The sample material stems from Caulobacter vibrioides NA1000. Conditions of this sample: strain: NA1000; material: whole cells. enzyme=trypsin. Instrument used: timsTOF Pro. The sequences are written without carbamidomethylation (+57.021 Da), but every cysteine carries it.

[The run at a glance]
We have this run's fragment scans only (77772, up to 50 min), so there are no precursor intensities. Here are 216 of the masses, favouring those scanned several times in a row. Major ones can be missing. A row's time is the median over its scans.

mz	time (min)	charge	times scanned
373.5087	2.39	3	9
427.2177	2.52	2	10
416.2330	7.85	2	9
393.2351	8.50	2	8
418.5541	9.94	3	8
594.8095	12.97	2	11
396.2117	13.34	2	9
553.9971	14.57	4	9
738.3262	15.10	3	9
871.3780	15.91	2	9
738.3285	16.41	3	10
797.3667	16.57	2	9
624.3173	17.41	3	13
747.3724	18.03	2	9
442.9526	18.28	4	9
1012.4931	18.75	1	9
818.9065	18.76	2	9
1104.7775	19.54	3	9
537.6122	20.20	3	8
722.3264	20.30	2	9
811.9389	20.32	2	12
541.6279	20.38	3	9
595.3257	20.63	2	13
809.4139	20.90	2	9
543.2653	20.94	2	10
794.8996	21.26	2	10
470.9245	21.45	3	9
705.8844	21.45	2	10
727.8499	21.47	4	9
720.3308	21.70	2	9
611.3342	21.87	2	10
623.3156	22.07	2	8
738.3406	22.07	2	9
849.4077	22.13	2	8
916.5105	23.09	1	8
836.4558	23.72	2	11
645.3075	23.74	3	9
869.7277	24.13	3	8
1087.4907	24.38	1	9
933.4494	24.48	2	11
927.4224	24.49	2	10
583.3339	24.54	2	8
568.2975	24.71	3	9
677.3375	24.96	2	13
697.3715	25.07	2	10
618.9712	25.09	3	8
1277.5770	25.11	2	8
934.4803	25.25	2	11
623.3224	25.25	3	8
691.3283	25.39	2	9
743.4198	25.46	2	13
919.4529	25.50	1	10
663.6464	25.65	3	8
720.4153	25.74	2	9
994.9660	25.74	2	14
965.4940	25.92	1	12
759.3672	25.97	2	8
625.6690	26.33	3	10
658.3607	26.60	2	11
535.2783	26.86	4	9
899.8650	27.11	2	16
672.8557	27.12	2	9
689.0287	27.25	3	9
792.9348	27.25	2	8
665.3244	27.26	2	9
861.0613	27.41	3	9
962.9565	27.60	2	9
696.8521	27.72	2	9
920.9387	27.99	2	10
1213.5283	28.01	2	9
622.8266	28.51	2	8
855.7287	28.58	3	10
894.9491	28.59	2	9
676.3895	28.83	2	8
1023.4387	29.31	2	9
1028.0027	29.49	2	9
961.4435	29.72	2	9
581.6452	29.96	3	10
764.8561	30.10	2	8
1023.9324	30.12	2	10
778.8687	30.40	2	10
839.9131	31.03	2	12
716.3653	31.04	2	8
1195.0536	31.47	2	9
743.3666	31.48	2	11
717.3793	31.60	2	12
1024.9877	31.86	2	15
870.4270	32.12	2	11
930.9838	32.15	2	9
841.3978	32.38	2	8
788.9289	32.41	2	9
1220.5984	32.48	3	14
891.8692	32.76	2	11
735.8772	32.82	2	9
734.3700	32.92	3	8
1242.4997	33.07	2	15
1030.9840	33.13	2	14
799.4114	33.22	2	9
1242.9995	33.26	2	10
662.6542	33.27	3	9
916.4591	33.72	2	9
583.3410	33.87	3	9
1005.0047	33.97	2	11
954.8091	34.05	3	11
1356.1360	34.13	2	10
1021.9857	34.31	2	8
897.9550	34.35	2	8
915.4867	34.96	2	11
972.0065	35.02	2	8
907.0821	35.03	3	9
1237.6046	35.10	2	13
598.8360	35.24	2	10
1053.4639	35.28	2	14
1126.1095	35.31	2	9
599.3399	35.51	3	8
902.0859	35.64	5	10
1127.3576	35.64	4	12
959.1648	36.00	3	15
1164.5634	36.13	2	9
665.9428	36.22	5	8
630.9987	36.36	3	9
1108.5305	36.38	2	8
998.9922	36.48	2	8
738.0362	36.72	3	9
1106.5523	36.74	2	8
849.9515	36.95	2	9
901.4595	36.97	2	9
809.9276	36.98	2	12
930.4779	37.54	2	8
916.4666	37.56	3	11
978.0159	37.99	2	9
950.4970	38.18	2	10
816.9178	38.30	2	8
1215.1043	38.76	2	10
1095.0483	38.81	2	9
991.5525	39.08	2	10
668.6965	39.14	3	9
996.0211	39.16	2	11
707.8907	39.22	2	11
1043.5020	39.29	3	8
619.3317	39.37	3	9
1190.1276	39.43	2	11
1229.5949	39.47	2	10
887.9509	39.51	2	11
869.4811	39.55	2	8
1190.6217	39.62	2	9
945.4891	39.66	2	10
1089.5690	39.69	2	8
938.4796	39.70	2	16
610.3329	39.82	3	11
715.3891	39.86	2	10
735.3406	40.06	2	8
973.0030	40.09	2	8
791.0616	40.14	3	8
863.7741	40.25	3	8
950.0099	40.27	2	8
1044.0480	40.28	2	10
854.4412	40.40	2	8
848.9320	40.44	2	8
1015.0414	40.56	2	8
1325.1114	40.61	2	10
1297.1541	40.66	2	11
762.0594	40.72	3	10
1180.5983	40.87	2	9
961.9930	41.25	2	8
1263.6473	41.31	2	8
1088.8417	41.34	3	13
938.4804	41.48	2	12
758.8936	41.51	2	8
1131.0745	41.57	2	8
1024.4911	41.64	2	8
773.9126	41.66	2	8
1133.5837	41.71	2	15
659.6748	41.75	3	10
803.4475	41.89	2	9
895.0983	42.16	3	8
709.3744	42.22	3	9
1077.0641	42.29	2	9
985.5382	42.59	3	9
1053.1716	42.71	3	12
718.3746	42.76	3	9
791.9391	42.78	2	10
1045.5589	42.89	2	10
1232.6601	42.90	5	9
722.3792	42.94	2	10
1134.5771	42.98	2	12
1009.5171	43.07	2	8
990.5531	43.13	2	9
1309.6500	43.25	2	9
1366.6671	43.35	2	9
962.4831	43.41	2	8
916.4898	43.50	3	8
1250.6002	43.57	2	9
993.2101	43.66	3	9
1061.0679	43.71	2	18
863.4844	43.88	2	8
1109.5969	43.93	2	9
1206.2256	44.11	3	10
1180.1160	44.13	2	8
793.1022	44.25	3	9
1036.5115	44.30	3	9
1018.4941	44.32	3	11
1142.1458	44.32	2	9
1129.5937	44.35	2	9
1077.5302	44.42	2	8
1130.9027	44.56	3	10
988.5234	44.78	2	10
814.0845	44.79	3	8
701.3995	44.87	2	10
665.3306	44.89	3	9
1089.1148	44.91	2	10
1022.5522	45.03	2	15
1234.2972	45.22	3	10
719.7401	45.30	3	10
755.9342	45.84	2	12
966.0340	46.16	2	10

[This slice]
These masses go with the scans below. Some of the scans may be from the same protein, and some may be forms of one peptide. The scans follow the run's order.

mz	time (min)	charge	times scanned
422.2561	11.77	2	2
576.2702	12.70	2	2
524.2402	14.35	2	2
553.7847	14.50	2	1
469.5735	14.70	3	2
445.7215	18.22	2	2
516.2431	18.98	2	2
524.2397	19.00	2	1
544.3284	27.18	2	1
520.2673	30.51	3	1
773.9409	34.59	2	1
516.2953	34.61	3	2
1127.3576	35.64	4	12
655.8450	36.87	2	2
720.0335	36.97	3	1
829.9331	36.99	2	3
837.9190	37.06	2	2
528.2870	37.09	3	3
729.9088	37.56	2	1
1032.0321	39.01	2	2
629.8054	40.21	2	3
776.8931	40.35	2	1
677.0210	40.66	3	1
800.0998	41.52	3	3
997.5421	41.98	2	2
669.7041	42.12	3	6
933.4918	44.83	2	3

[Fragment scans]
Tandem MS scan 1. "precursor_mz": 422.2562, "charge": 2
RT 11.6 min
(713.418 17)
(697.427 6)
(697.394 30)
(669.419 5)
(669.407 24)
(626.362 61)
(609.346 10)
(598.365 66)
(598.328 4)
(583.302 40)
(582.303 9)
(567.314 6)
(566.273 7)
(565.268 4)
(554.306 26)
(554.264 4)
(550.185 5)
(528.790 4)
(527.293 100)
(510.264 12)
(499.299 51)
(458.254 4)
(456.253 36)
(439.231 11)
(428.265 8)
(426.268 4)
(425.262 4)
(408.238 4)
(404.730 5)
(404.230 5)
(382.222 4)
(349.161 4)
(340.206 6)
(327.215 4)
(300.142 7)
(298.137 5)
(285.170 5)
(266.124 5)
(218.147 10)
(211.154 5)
Top hit: RVAEAVAK
Estimated probability: 0.98
Fragment assignments: y2 218.147; b3 327.215; b4-NH3 439.231; b4 456.253; a5 499.299; b5-NH3 510.264; b5 527.293; a6 598.365; b6-NH3 609.346; b6 626.362; b7 697.394

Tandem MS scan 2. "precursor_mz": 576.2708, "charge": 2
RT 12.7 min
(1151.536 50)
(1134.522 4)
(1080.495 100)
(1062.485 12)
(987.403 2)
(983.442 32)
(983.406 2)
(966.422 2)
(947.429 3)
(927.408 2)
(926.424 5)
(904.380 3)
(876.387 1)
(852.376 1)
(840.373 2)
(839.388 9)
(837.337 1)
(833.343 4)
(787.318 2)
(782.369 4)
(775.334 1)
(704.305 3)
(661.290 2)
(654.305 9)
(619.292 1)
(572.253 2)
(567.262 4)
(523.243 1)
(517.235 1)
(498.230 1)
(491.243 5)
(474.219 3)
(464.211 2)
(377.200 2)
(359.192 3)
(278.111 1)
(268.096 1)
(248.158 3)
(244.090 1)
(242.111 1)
Top hit: APGSGQYNETK
Estimated probability: 0.99
Fragment assignments: int PGS 242.111; y2 248.158; int YN 278.111; y3-H2O 359.192; y3 377.200; y4-NH3 474.219; y4 491.243; b6 498.230; precursor-H2O++ 567.262; y5 654.305; b7 661.290; b8 775.334; y6 782.369; y7 839.388; a9 876.387; b9 904.380; y8 926.424; y9-NH3 966.422; y9 983.442; b10-H2O 987.403; y10-H2O 1062.485; y10 1080.495; precursor 1151.536

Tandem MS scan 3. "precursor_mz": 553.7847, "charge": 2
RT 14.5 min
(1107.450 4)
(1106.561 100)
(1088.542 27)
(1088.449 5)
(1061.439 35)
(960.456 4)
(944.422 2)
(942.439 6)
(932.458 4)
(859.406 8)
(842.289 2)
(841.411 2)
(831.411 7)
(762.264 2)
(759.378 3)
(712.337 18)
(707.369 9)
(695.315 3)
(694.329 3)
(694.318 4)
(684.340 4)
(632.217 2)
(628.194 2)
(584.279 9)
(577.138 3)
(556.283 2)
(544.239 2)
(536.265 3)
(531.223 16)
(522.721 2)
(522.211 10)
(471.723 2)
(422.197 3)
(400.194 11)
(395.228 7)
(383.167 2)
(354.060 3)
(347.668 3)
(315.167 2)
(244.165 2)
Top hit: QRDPSQFTK
Estimated probability: 0.99
Fragment assignments: b6-H2O++ 347.668; b3-NH3 383.167; y3 395.228; b3 400.194; b8-H2O++ 471.723; a5 556.283; b5 584.279; a6 684.340; b6-H2O 694.329; b6-NH3 695.315; y6 707.369; b6 712.337; a7 831.411; b7 859.406; a8 932.458; b8-H2O 942.439; b8 960.456; precursor 1106.561

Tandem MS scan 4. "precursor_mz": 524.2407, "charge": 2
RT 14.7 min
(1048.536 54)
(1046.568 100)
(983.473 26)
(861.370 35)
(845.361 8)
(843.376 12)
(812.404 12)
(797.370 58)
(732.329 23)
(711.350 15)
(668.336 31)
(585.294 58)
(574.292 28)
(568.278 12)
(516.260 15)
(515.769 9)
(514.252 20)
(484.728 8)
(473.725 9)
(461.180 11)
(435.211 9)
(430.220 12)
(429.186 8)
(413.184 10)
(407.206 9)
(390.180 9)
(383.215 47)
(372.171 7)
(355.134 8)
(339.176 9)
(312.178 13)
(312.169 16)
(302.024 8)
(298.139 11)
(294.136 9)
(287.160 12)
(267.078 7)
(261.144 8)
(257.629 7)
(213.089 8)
Top hit: SVEM(ox)AMAHR
Estimated probability: 0.99
Fragment assignments: y4++ 257.629; b3-H2O 298.139; y2 312.178; y3 383.215; y4 514.252; y5 585.294; y6 732.329; y7-CH4SO 797.370; y7 861.370

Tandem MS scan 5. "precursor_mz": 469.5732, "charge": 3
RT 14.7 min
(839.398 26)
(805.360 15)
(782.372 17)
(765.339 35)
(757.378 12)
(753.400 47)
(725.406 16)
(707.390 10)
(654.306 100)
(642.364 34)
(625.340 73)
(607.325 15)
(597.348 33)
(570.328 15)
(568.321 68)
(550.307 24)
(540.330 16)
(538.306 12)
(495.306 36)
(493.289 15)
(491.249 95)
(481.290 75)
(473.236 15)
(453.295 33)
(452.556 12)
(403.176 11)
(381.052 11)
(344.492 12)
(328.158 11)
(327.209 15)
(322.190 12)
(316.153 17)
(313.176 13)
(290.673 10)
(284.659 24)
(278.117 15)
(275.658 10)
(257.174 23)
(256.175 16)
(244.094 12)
Against scan 2, the neutral mass is about 255.17 Da heavier. The peaks in common include scan 2's y4, y5, y6 and y7. Moved by the same mass: that scan's b6 to 753.400 (b8 here).
Top hit: VRAPGSGQYNETK
Estimated probability: 0.99
Fragment assignments: int NE 244.094; b2 256.175; b6-H2O++ 275.658; b6++ 284.659; b7++ 313.176; b3 327.209; a5 453.295; y4-H2O 473.236; b5 481.290; y4 491.249; b6-H2O 550.307; b6 568.321; a7 597.348; b7-H2O 607.325; b7 625.340; y5 654.306; a8 725.406; b8 753.400; y6-NH3 765.339; y6 782.372; y7 839.398

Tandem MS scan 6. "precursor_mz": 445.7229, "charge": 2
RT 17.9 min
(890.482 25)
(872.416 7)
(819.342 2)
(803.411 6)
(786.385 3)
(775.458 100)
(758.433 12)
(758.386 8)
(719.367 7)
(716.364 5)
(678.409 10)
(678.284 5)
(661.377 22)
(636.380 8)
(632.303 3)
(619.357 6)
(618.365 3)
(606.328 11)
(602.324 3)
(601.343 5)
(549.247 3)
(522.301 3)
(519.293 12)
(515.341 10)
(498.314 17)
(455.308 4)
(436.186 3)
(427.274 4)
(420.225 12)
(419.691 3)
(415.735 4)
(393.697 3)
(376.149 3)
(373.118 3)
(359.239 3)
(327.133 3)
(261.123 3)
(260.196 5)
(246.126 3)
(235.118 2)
Top hit: SNT(-h2o)SVCLK
Estimated probability: 0.35
Could also be: S(-h2o)NTSVCLK (prob. 0.05); something else (prob. 0.60)
Too few site-determining ions to place the modification firmly.
Fragment assignments, assuming the first: y2 260.196; y7-NH3++ 393.697; y3 420.225; y4 519.293; y5 606.328; y7-NH3 786.385; y7 803.411

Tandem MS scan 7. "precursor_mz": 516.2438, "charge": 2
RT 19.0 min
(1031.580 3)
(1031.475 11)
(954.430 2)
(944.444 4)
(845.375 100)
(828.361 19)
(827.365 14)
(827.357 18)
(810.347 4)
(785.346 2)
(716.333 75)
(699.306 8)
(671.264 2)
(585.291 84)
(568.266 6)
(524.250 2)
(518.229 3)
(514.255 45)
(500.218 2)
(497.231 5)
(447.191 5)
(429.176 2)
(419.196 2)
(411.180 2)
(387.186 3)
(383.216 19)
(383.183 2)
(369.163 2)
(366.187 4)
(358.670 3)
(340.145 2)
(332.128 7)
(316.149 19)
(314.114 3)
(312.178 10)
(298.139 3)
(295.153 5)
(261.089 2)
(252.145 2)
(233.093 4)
Relative to scan 4, this peptide measures about 15.99 Da lighter. Shared peaks include that scan's y2, y3, y4 and y5. Shifted by that mass: that scan's y6 to 716.333, y7 to 845.375.
Top hit: SVEMAMAHR
Estimated probability: 0.99
Fragment assignments: int EM 261.089; y2-NH3 295.153; b3-H2O 298.139; y2 312.178; int EMA-H2O 314.114; b3 316.149; int EMA 332.128; int MAH 340.145; y6++ 358.670; y3-NH3 366.187; y3 383.216; int AMAH 411.180; a4 419.196; b4-H2O 429.176; b4 447.191; y4-NH3 497.231; b5-H2O 500.218; y4 514.255; b5 518.229; y5-NH3 568.266; y5 585.291; y6-NH3 699.306; y6 716.333; y7-H2O 827.365; y7 845.375; y8 944.444; precursor 1031.475

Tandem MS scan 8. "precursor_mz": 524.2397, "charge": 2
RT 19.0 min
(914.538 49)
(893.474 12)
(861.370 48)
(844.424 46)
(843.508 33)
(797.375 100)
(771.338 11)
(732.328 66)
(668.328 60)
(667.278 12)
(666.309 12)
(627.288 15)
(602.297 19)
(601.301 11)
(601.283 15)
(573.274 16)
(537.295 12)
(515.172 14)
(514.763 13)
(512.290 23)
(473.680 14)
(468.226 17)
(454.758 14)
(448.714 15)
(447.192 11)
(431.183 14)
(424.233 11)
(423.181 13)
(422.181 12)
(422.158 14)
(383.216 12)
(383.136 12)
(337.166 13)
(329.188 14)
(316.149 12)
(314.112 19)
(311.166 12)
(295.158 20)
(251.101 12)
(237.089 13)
Same precursor as scan 4, but 4 min later. A modification may sit on another residue here, which would move the fragments between the two sites. The peaks in common include scan 4's y3, y6 and y7.
Top hit: SVEMAM(ox)AHR
Estimated probability: 0.99
Fragment assignments: b3 316.149; y3 383.216; y7-H2O++ 422.181; y7++ 431.183; b4 447.192; y5 601.283; y6-CH4SO 668.328; y6 732.328; y7-CH4SO 797.375; y7 861.370

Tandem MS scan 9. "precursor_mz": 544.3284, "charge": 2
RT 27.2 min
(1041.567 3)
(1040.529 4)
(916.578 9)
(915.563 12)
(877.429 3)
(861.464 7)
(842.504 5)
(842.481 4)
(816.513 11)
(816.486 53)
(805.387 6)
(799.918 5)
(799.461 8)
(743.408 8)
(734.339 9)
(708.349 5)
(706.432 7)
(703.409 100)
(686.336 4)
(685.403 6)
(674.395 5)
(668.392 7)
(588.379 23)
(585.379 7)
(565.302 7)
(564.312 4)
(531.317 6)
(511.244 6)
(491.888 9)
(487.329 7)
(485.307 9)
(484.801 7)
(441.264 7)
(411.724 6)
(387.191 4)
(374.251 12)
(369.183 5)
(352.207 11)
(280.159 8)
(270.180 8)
Top hit: ATVIDTLKAR
Estimated probability: 0.99
Fragment assignments: y6++ 352.207; y3 374.251; y4 487.329; y5 588.379; y6-H2O 685.403; y6 703.409; y7-NH3 799.461; y7 816.486; b8 842.504; y8 915.563

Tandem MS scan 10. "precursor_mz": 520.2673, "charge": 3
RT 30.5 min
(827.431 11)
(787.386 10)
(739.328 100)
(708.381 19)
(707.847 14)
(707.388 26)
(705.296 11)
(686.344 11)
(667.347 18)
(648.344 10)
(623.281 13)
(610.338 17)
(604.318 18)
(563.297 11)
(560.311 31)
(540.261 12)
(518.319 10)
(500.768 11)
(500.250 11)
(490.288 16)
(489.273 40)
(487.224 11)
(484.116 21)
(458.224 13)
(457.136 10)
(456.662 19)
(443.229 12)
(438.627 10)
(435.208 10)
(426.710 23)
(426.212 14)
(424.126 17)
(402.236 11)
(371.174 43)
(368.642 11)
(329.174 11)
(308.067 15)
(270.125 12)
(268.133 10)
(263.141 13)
Top hit: RMHAGADLFANVTR
Estimated probability: 0.90
Fragment assignments: b5-H2O++ 268.133; b8++ 426.710; y4 489.273; b9++ 500.250; y5 560.311; y6 707.388; b7 739.328

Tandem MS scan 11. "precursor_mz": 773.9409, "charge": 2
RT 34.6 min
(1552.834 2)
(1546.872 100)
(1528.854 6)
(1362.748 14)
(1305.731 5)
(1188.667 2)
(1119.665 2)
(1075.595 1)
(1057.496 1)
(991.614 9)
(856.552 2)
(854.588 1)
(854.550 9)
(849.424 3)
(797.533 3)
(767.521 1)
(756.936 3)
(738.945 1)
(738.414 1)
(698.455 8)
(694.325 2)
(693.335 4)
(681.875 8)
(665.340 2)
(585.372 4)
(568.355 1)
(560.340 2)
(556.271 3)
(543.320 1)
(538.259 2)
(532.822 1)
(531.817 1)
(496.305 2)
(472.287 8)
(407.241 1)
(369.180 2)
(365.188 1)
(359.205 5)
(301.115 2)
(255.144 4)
Top hit: ALGGEGAHGVLILSPR
Estimated probability: 0.99
Fragment assignments: y2-NH3 255.144; int GGEG 301.115; y3 359.205; int HGVL 407.241; y4 472.287; y9++ 496.305; y10++ 531.817; b7-H2O 538.259; b7 556.271; y11++ 560.340; y5-NH3 568.355; y5 585.372; a8 665.340; y14++ 681.875; b8 693.335; y6 698.455; y15++ 738.414; y7 797.533; b10 849.424; y8 854.550; y9 991.614; b12 1075.595; y11 1119.665; b13 1188.667; y13 1305.731; y14 1362.748; precursor 1546.872

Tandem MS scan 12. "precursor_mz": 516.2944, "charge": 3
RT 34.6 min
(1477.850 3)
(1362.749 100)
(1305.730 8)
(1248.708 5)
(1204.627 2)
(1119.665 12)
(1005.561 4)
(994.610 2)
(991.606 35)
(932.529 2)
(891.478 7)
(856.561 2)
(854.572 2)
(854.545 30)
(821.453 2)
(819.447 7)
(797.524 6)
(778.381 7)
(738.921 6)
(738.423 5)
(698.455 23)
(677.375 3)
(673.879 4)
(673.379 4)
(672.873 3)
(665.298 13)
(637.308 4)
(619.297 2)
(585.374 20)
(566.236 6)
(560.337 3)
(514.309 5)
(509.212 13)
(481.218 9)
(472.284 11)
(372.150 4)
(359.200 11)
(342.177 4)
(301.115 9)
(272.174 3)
The same neutral mass as scan 11, at another charge and at about the same time. Shared peaks include scan 11's y7, y8, y9, y11, y11++, y13, y14 and y15++.
Top hit: ALGGEGAHGVLILSPR
Estimated probability: 0.99
Fragment assignments: y2 272.174; int GGEG 301.115; y3-NH3 342.177; y3 359.200; y4 472.284; y11++ 560.337; y5 585.374; y14-H2O++ 672.873; y14-H2O++ isotope 673.379; y14-H2O++ 2nd isotope 673.879; y6 698.455; y15++ 738.423; y15++ isotope 738.921; y7 797.524; y8 854.545; y9 991.606; y11 1119.665; y12 1248.708; y13 1305.730; y14 1362.749

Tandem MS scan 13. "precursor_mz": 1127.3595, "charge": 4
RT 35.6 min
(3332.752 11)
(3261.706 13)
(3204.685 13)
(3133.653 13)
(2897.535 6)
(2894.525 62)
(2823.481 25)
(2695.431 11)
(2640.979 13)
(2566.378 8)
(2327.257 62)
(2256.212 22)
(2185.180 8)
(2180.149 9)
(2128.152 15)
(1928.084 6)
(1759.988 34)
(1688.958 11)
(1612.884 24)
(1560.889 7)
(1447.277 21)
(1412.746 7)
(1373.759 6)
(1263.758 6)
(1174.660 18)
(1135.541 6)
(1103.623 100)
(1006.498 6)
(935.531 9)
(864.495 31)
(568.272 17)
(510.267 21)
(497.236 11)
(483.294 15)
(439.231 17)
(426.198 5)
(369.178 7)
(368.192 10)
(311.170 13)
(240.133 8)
Top hit: not identified

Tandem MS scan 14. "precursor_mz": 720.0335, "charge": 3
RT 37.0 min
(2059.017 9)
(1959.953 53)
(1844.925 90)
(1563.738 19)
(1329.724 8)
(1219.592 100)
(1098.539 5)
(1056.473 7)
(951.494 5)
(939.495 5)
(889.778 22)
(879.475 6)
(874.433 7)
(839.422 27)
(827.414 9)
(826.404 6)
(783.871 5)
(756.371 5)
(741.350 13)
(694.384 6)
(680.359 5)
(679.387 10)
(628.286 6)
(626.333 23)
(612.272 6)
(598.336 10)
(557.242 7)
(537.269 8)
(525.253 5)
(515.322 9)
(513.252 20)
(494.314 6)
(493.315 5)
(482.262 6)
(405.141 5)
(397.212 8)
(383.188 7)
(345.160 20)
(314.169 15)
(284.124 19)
Top hit: VVDPAICALPEDAQADFAKK
Estimated probability: 0.99
Fragment assignments: int DPA 284.124; b3 314.169; int AIC 345.160; b5 482.262; y4 493.315; int PAICA 513.252; int PAICAL 626.333; y6 679.387; b8 826.404; y16++ 874.433; b9 939.495; y11 1219.592; y14 1563.738; y17 1844.925; y18 1959.953; y19 2059.017

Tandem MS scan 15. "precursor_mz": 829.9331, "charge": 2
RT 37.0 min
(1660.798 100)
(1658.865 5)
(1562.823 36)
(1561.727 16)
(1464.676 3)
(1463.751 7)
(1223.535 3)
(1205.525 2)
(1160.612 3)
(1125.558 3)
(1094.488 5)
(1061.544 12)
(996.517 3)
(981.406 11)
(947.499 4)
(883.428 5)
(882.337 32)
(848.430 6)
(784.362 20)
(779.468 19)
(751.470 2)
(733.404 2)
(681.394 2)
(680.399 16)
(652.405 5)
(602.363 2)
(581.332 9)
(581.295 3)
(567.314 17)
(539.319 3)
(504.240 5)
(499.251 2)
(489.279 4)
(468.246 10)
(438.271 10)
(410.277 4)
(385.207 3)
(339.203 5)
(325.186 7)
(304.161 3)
Top hit: LAEANVNVDMIVQSR
Estimated probability: 0.90
Fragment assignments: b4 385.207; y4 489.279; b5 499.251; b6-NH3 581.295; y5 602.363; y6 733.404; y7 848.430; y8 947.499; y9 1061.544; y10 1160.612; precursor 1658.865

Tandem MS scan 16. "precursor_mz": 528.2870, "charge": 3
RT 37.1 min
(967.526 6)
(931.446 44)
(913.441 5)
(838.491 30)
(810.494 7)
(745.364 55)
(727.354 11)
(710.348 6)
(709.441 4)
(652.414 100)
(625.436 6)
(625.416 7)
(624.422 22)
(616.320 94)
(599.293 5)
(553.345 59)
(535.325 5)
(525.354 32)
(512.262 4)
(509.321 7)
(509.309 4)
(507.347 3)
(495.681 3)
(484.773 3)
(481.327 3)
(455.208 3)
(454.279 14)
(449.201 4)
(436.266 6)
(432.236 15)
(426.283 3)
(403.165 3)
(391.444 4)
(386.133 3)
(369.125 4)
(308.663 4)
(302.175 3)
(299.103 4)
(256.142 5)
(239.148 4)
Top hit: VRPTVVWESPWAR
Estimated probability: 0.99
Fragment assignments: b2-NH3 239.148; y5++ 308.663; a4 426.283; y3 432.236; b4-H2O 436.266; b4 454.279; y4-NH3 512.262; a5 525.354; b5 553.345; y5-NH3 599.293; y5 616.320; a6 624.422; b6 652.414; y6-H2O 727.354; y6 745.364; a7 810.494; b7 838.491; y7-H2O 913.441; y7 931.446; b8 967.526

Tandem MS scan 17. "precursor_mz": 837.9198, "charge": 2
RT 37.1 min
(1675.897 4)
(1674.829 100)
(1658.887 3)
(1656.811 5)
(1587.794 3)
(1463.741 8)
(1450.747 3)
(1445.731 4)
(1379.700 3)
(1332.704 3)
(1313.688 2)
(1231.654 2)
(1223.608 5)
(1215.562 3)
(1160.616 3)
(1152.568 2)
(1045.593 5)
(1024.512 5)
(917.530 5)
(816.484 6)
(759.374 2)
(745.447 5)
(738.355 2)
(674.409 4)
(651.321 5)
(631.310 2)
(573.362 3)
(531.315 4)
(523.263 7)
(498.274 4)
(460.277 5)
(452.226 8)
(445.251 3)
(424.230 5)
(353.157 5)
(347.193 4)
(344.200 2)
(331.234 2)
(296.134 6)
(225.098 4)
Top hit: SHAGVAQSMFQALAEK
Estimated probability: 0.99
Fragment assignments: b2 225.098; b3 296.134; y3 347.193; b4 353.157; a5 424.230; b5 452.226; y4 460.277; b6 523.263; y5 531.315; b7 651.321; b8 738.355; y9 1024.512; y10 1152.568; b12 1215.562; y11 1223.608; y13 1379.700; y14 1450.747; y15 1587.794; precursor 1674.829
Probable co-eluting peptide: IVMTADQTAATLELAK (2+), giving y3 331.234; b3 344.200; b4 445.251; y5 573.362; b6 631.310; y6 674.409; y7 745.447; b7 759.374; y8 816.484; y9 917.530; y10 1045.593; y11 1160.616; y12 1231.654; y13 1332.704; y14 1463.741

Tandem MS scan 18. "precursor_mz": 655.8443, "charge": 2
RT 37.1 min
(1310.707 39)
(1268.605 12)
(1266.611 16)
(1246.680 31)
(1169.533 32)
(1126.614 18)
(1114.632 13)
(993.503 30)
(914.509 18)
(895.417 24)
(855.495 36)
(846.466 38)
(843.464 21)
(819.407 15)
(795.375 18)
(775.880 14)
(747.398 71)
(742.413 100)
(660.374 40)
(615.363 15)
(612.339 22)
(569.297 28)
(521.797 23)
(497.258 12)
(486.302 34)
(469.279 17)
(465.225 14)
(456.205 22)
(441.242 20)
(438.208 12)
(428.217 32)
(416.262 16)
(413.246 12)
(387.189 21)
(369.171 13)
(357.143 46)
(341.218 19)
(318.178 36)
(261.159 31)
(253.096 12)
Top hit: GFLM(ox)VSSSPLTR
Estimated probability: 0.90
Fragment assignments: b3 318.178; b4 465.225; y4-NH3 469.279; y4 486.302; y9++ 497.258; y6 660.374; y7 747.398; y8 846.466; y9 993.503

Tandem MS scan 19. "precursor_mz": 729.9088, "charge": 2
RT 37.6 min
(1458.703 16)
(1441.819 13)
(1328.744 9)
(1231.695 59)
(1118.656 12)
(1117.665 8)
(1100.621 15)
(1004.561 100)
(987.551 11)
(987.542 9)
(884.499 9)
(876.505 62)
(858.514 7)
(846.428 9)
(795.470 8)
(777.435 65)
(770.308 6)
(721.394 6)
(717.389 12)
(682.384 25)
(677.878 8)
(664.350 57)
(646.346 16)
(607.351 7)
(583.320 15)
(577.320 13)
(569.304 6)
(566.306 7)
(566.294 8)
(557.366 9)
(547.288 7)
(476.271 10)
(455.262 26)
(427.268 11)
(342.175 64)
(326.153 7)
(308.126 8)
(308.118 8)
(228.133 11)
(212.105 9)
Top hit: NINIQVISTSEIK
Estimated probability: 0.99
Fragment assignments: b2 228.133; b3 342.175; a4 427.268; b4 455.262; y4 476.271; b5-NH3 566.294; y5 577.320; b5 583.320; y11-H2O++ 607.351; y6-H2O 646.346; y6 664.350; b6 682.384; precursor-NH3++ 721.394; y7 777.435; b7 795.470; y8 876.505; y9-NH3 987.542; y9 1004.561; y10-NH3 1100.621; y11 1231.695

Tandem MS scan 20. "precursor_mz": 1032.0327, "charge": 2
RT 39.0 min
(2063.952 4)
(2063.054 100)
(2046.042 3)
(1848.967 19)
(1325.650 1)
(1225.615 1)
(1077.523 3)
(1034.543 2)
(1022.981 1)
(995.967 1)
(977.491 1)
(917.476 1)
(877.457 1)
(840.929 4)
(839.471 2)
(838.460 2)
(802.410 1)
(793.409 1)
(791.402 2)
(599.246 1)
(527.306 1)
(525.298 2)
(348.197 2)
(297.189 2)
Top hit: VDPAKDLVFTWNGTTSGVR
Estimated probability: 0.90
Fragment assignments: y8 791.402; b8 838.460; y15++ 840.929; y9 977.491; y11 1225.615; y17 1848.967; precursor 2063.054

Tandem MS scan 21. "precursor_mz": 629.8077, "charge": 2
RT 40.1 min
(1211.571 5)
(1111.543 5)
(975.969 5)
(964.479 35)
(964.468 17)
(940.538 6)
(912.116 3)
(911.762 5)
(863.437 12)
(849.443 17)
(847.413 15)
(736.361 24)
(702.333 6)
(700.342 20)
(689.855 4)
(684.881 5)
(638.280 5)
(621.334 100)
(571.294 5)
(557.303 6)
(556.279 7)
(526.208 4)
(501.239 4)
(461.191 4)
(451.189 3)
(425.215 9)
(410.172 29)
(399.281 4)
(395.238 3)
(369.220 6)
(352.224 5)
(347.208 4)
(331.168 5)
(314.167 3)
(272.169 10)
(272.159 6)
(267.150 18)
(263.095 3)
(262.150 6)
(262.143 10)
Top hit: FFDLDPVYSR
Estimated probability: 0.99
Fragment assignments: y2 262.150; a2 267.150; b3 410.172; y3 425.215; y9++ 556.279; y5 621.334; b5 638.280; y6 736.361; y7 849.443; y8 964.468; y9 1111.543

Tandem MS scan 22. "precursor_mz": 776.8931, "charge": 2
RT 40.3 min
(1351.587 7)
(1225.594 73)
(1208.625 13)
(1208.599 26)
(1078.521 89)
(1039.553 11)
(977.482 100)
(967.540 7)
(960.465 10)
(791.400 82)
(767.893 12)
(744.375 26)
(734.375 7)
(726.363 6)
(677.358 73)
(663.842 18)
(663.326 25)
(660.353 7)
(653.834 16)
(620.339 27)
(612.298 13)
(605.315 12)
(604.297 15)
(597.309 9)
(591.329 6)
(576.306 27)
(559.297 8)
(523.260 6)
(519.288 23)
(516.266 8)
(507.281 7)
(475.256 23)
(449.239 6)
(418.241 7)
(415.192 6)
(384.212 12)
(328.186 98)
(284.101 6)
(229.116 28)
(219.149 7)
Relative to scan 20, this peptide measures about 510.28 Da lighter. Shared peaks include scan 20's y8, y9 and y11. Shifted by that mass: that scan's b8 to 328.186 (b3 here).
Top hit: DLVFTWNGTTSGVR
Estimated probability: 0.99
Fragment assignments: b2 229.116; b3 328.186; y4 418.241; b4 475.256; y5 519.288; b5 576.306; y11-H2O++ 604.297; y6 620.339; y12-H2O++ 653.834; y7 677.358; b6-H2O 744.375; precursor-H2O++ 767.893; y8 791.400; y9-NH3 960.465; y9 977.482; y10 1078.521; y11 1225.594

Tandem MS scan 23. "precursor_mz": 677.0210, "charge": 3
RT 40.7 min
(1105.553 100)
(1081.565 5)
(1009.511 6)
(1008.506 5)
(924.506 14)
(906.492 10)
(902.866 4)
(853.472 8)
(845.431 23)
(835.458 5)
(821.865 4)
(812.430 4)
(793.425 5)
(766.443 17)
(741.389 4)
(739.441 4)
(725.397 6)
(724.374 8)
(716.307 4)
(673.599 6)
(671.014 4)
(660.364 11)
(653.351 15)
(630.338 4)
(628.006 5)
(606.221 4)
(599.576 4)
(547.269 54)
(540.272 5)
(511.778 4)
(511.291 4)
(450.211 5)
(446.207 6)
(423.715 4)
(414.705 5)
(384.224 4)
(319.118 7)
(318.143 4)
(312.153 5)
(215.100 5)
Top hit: LPDVEVLSAPYGQLPDTSK
Estimated probability: 0.99
Fragment assignments: int PDV 312.153; int PYG 318.143; y8-NH3++ 414.705; int PYGQ 446.207; y4 450.211; y5 547.269; b6 653.351; y6 660.364; precursor-H2O+++ 671.014; b7 766.443; b8-H2O 835.458; y8 845.431; b8 853.472; b9-H2O 906.492; b9 924.506; y9 1008.506; y9 isotope 1009.511; y10 1105.553

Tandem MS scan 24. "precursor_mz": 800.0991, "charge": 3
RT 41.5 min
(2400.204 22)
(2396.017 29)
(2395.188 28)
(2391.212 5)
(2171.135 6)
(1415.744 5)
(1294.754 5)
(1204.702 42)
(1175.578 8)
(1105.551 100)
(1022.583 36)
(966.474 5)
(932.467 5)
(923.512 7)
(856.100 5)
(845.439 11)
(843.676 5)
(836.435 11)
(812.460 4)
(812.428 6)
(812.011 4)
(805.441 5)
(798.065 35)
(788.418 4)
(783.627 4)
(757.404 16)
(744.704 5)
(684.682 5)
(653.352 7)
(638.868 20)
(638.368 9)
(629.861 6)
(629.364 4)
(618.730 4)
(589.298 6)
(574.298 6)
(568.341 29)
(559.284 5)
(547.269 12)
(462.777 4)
Relative to scan 23, the neutral mass is about 369.23 Da heavier. Recurring here: that scan's y5, y8 and y10. Moved by the same mass: that scan's b6 to 1022.583 (b9 here).
Top hit: QLKLPDVEVLSAPYGQLPDTSK
Estimated probability: 0.90
Fragment assignments: y5 547.269; int PYGQL 559.284; b10++ 568.341; b12-H2O++ 638.368; b12-NH3++ 638.868; int PDVEVL 653.352; y7 788.418; y8 845.439; b8 923.512; b9 1022.583; y10 1105.551; b11-H2O 1204.702

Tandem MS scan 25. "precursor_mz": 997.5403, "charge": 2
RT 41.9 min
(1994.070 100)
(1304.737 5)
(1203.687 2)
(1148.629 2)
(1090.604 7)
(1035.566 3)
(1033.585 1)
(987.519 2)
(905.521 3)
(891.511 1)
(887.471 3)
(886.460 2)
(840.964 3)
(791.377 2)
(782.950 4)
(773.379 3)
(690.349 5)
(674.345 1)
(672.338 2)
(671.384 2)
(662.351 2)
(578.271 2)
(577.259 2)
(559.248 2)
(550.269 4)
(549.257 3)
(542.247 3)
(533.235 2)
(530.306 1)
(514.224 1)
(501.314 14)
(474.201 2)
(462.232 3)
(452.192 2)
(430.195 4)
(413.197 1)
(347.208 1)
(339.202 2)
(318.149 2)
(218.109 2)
Top hit: SAGVDFITIGQYLQPTRK
Estimated probability: 0.90
Fragment assignments: int LQP 339.202; b5 430.195; y4 501.314; b6-H2O 559.248; b6 577.259; a7 662.351; b7-H2O 672.338; b7 690.349; b8-H2O 773.379; y13++ 782.950; y7 905.521; y8 1033.585; y9 1090.604; y10 1203.687; y11 1304.737; precursor 1994.070

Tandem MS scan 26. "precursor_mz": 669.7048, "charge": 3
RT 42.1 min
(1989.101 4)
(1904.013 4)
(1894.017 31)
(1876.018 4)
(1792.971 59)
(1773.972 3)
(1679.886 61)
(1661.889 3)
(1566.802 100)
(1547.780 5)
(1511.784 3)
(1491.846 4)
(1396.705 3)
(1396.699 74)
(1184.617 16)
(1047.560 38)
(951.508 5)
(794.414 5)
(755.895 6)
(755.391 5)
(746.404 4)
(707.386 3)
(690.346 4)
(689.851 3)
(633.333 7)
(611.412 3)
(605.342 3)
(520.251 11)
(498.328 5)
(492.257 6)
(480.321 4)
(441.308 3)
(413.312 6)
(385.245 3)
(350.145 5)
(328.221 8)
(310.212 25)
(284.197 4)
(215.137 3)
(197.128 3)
Top hit: ITLLGLPDHPGVSSQIFGR
Estimated probability: 0.99
Fragment assignments: b2-H2O 197.128; b2 215.137; int LLG 284.197; b3-H2O 310.212; b3 328.221; int PDH 350.145; int TLLG 385.245; a4 413.312; b4 441.308; b5-H2O 480.321; b5 498.328; b6 611.412; y13-H2O++ 689.851; y6 707.386; y14++ 755.391; y14++ isotope 755.895; y7 794.414; y10 1047.560; y11 1184.617; y13 1396.699; y15 1566.802; y16-H2O 1661.889; y16 1679.886; y17 1792.971; y18-H2O 1876.018; y18 1894.017

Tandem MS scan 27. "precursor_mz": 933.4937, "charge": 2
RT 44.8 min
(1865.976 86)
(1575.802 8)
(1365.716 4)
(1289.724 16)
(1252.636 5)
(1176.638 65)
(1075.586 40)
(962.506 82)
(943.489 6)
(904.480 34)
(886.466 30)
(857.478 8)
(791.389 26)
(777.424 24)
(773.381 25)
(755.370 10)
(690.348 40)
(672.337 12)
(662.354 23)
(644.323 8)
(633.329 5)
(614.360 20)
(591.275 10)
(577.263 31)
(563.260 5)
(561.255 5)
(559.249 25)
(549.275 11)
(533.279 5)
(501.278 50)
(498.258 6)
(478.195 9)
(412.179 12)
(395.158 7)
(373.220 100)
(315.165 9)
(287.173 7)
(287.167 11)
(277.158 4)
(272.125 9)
Against scan 25, this peptide measures about 128.09 Da lighter. The peaks in common include scan 25's b6 and b7. Shifted by that mass: that scan's y4 to 373.220 (y3 here), y7 to 777.424 (y6 here), y9 to 962.506 (y8 here), y10 to 1075.586 (y9 here), y11 to 1176.638 (y10 here).
Top hit: SAGVDFITIGQYLQPTR
Estimated probability: 0.99
Fragment assignments: int GVD 272.125; a4 287.173; b4 315.165; y3 373.220; b5-H2O 412.179; y4 501.278; b6-H2O 559.249; b6 577.263; y5 614.360; a7 662.354; b7-H2O 672.337; b7 690.348; b8-H2O 773.381; y6 777.424; b8 791.389; b9-H2O 886.466; b9 904.480; b10-H2O 943.489; y8 962.506; y9 1075.586; y10 1176.638; b12 1252.636; y11 1289.724; b13 1365.716; precursor 1865.976

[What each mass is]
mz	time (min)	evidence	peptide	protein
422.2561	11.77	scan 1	RVAEAVAK	lipA
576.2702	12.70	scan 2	APGSGQYNETK	lipA
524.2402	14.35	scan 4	SVEM(ox)AMAHR	Aspartokinase (A0A0H3C6R1)
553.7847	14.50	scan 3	QRDPSQFTK	lipA
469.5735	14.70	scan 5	VRAPGSGQYNETK	lipA
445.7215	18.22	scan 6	SNT(-h2o)SVCLK (only a guess)	phosphoserine transaminase (A0A0H3CCZ2), if the peptide is right
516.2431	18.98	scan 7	SVEMAMAHR	Aspartokinase (A0A0H3C6R1)
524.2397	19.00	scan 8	SVEMAM(ox)AHR	Aspartokinase (A0A0H3C6R1)
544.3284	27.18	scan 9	ATVIDTLKAR	lipA
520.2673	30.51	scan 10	RMHAGADLFANVTR	Poly(3-hydroxyalkanoate) depolymerase (A0A0H3C4T8)
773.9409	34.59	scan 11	ALGGEGAHGVLILSPR	phosphoserine transaminase (A0A0H3CCZ2)
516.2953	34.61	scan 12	ALGGEGAHGVLILSPR	phosphoserine transaminase (A0A0H3CCZ2)
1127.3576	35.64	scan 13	unlabelled	-
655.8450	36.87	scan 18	GFLM(ox)VSSSPLTR	lipA
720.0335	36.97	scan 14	VVDPAICALPEDAQADFAKK	phosphoserine transaminase (A0A0H3CCZ2)
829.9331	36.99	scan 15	LAEANVNVDMIVQSR	Aspartokinase (A0A0H3C6R1)
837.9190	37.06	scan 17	SHAGVAQSMFQALAEK	Aspartokinase (A0A0H3C6R1)
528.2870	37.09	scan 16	VRPTVVWESPWAR	Poly(3-hydroxyalkanoate) depolymerase (A0A0H3C4T8)
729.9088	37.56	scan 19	NINIQVISTSEIK	Aspartokinase (A0A0H3C6R1)
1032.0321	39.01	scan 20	VDPAKDLVFTWNGTTSGVR	phosphoserine transaminase (A0A0H3CCZ2)
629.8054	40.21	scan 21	FFDLDPVYSR	S-adenosylmethionine-dependent methyltransferase (A0A0H3CDB0)
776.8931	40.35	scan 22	DLVFTWNGTTSGVR	phosphoserine transaminase (A0A0H3CCZ2)
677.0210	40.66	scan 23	LPDVEVLSAPYGQLPDTSK	phosphoserine transaminase (A0A0H3CCZ2)
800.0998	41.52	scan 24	QLKLPDVEVLSAPYGQLPDTSK	phosphoserine transaminase (A0A0H3CCZ2)
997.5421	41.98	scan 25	SAGVDFITIGQYLQPTRK	lipA
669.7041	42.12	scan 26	ITLLGLPDHPGVSSQIFGR	Aspartokinase (A0A0H3C6R1)
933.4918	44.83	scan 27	SAGVDFITIGQYLQPTR	lipA

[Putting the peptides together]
- Scans 1, 2, 3, 5, 9, 18, 25 and 27: 8 peptides of Lipoyl synthase (lipA, B8GW82). These scans cover residues 2-11, 40-52, 114-121, 218-226, 249-266 and 290-301 of its 325 residues.
- Scans 4, 7, 8, 15, 17, 19 and 26: 5 peptides of Aspartokinase (CCNA_00886, A0A0H3C6R1). These scans cover residues 219-227, 273-306 and 361-389 of its 415 residues.
- Scans 10 and 16: 2 peptides of Poly(3-hydroxyalkanoate) depolymerase (CCNA_00250, A0A0H3C4T8). These scans cover residues 42-55 and 76-88 of its 420 residues.
- Scans 11, 12, 14, 20, 22, 23 and 24: 6 peptides of phosphoserine transaminase (CCNA_03323, A0A0H3CCZ2). These scans cover residues 113-153, 196-211 and 319-338 of its 396 residues. Scan 6 may belong here too.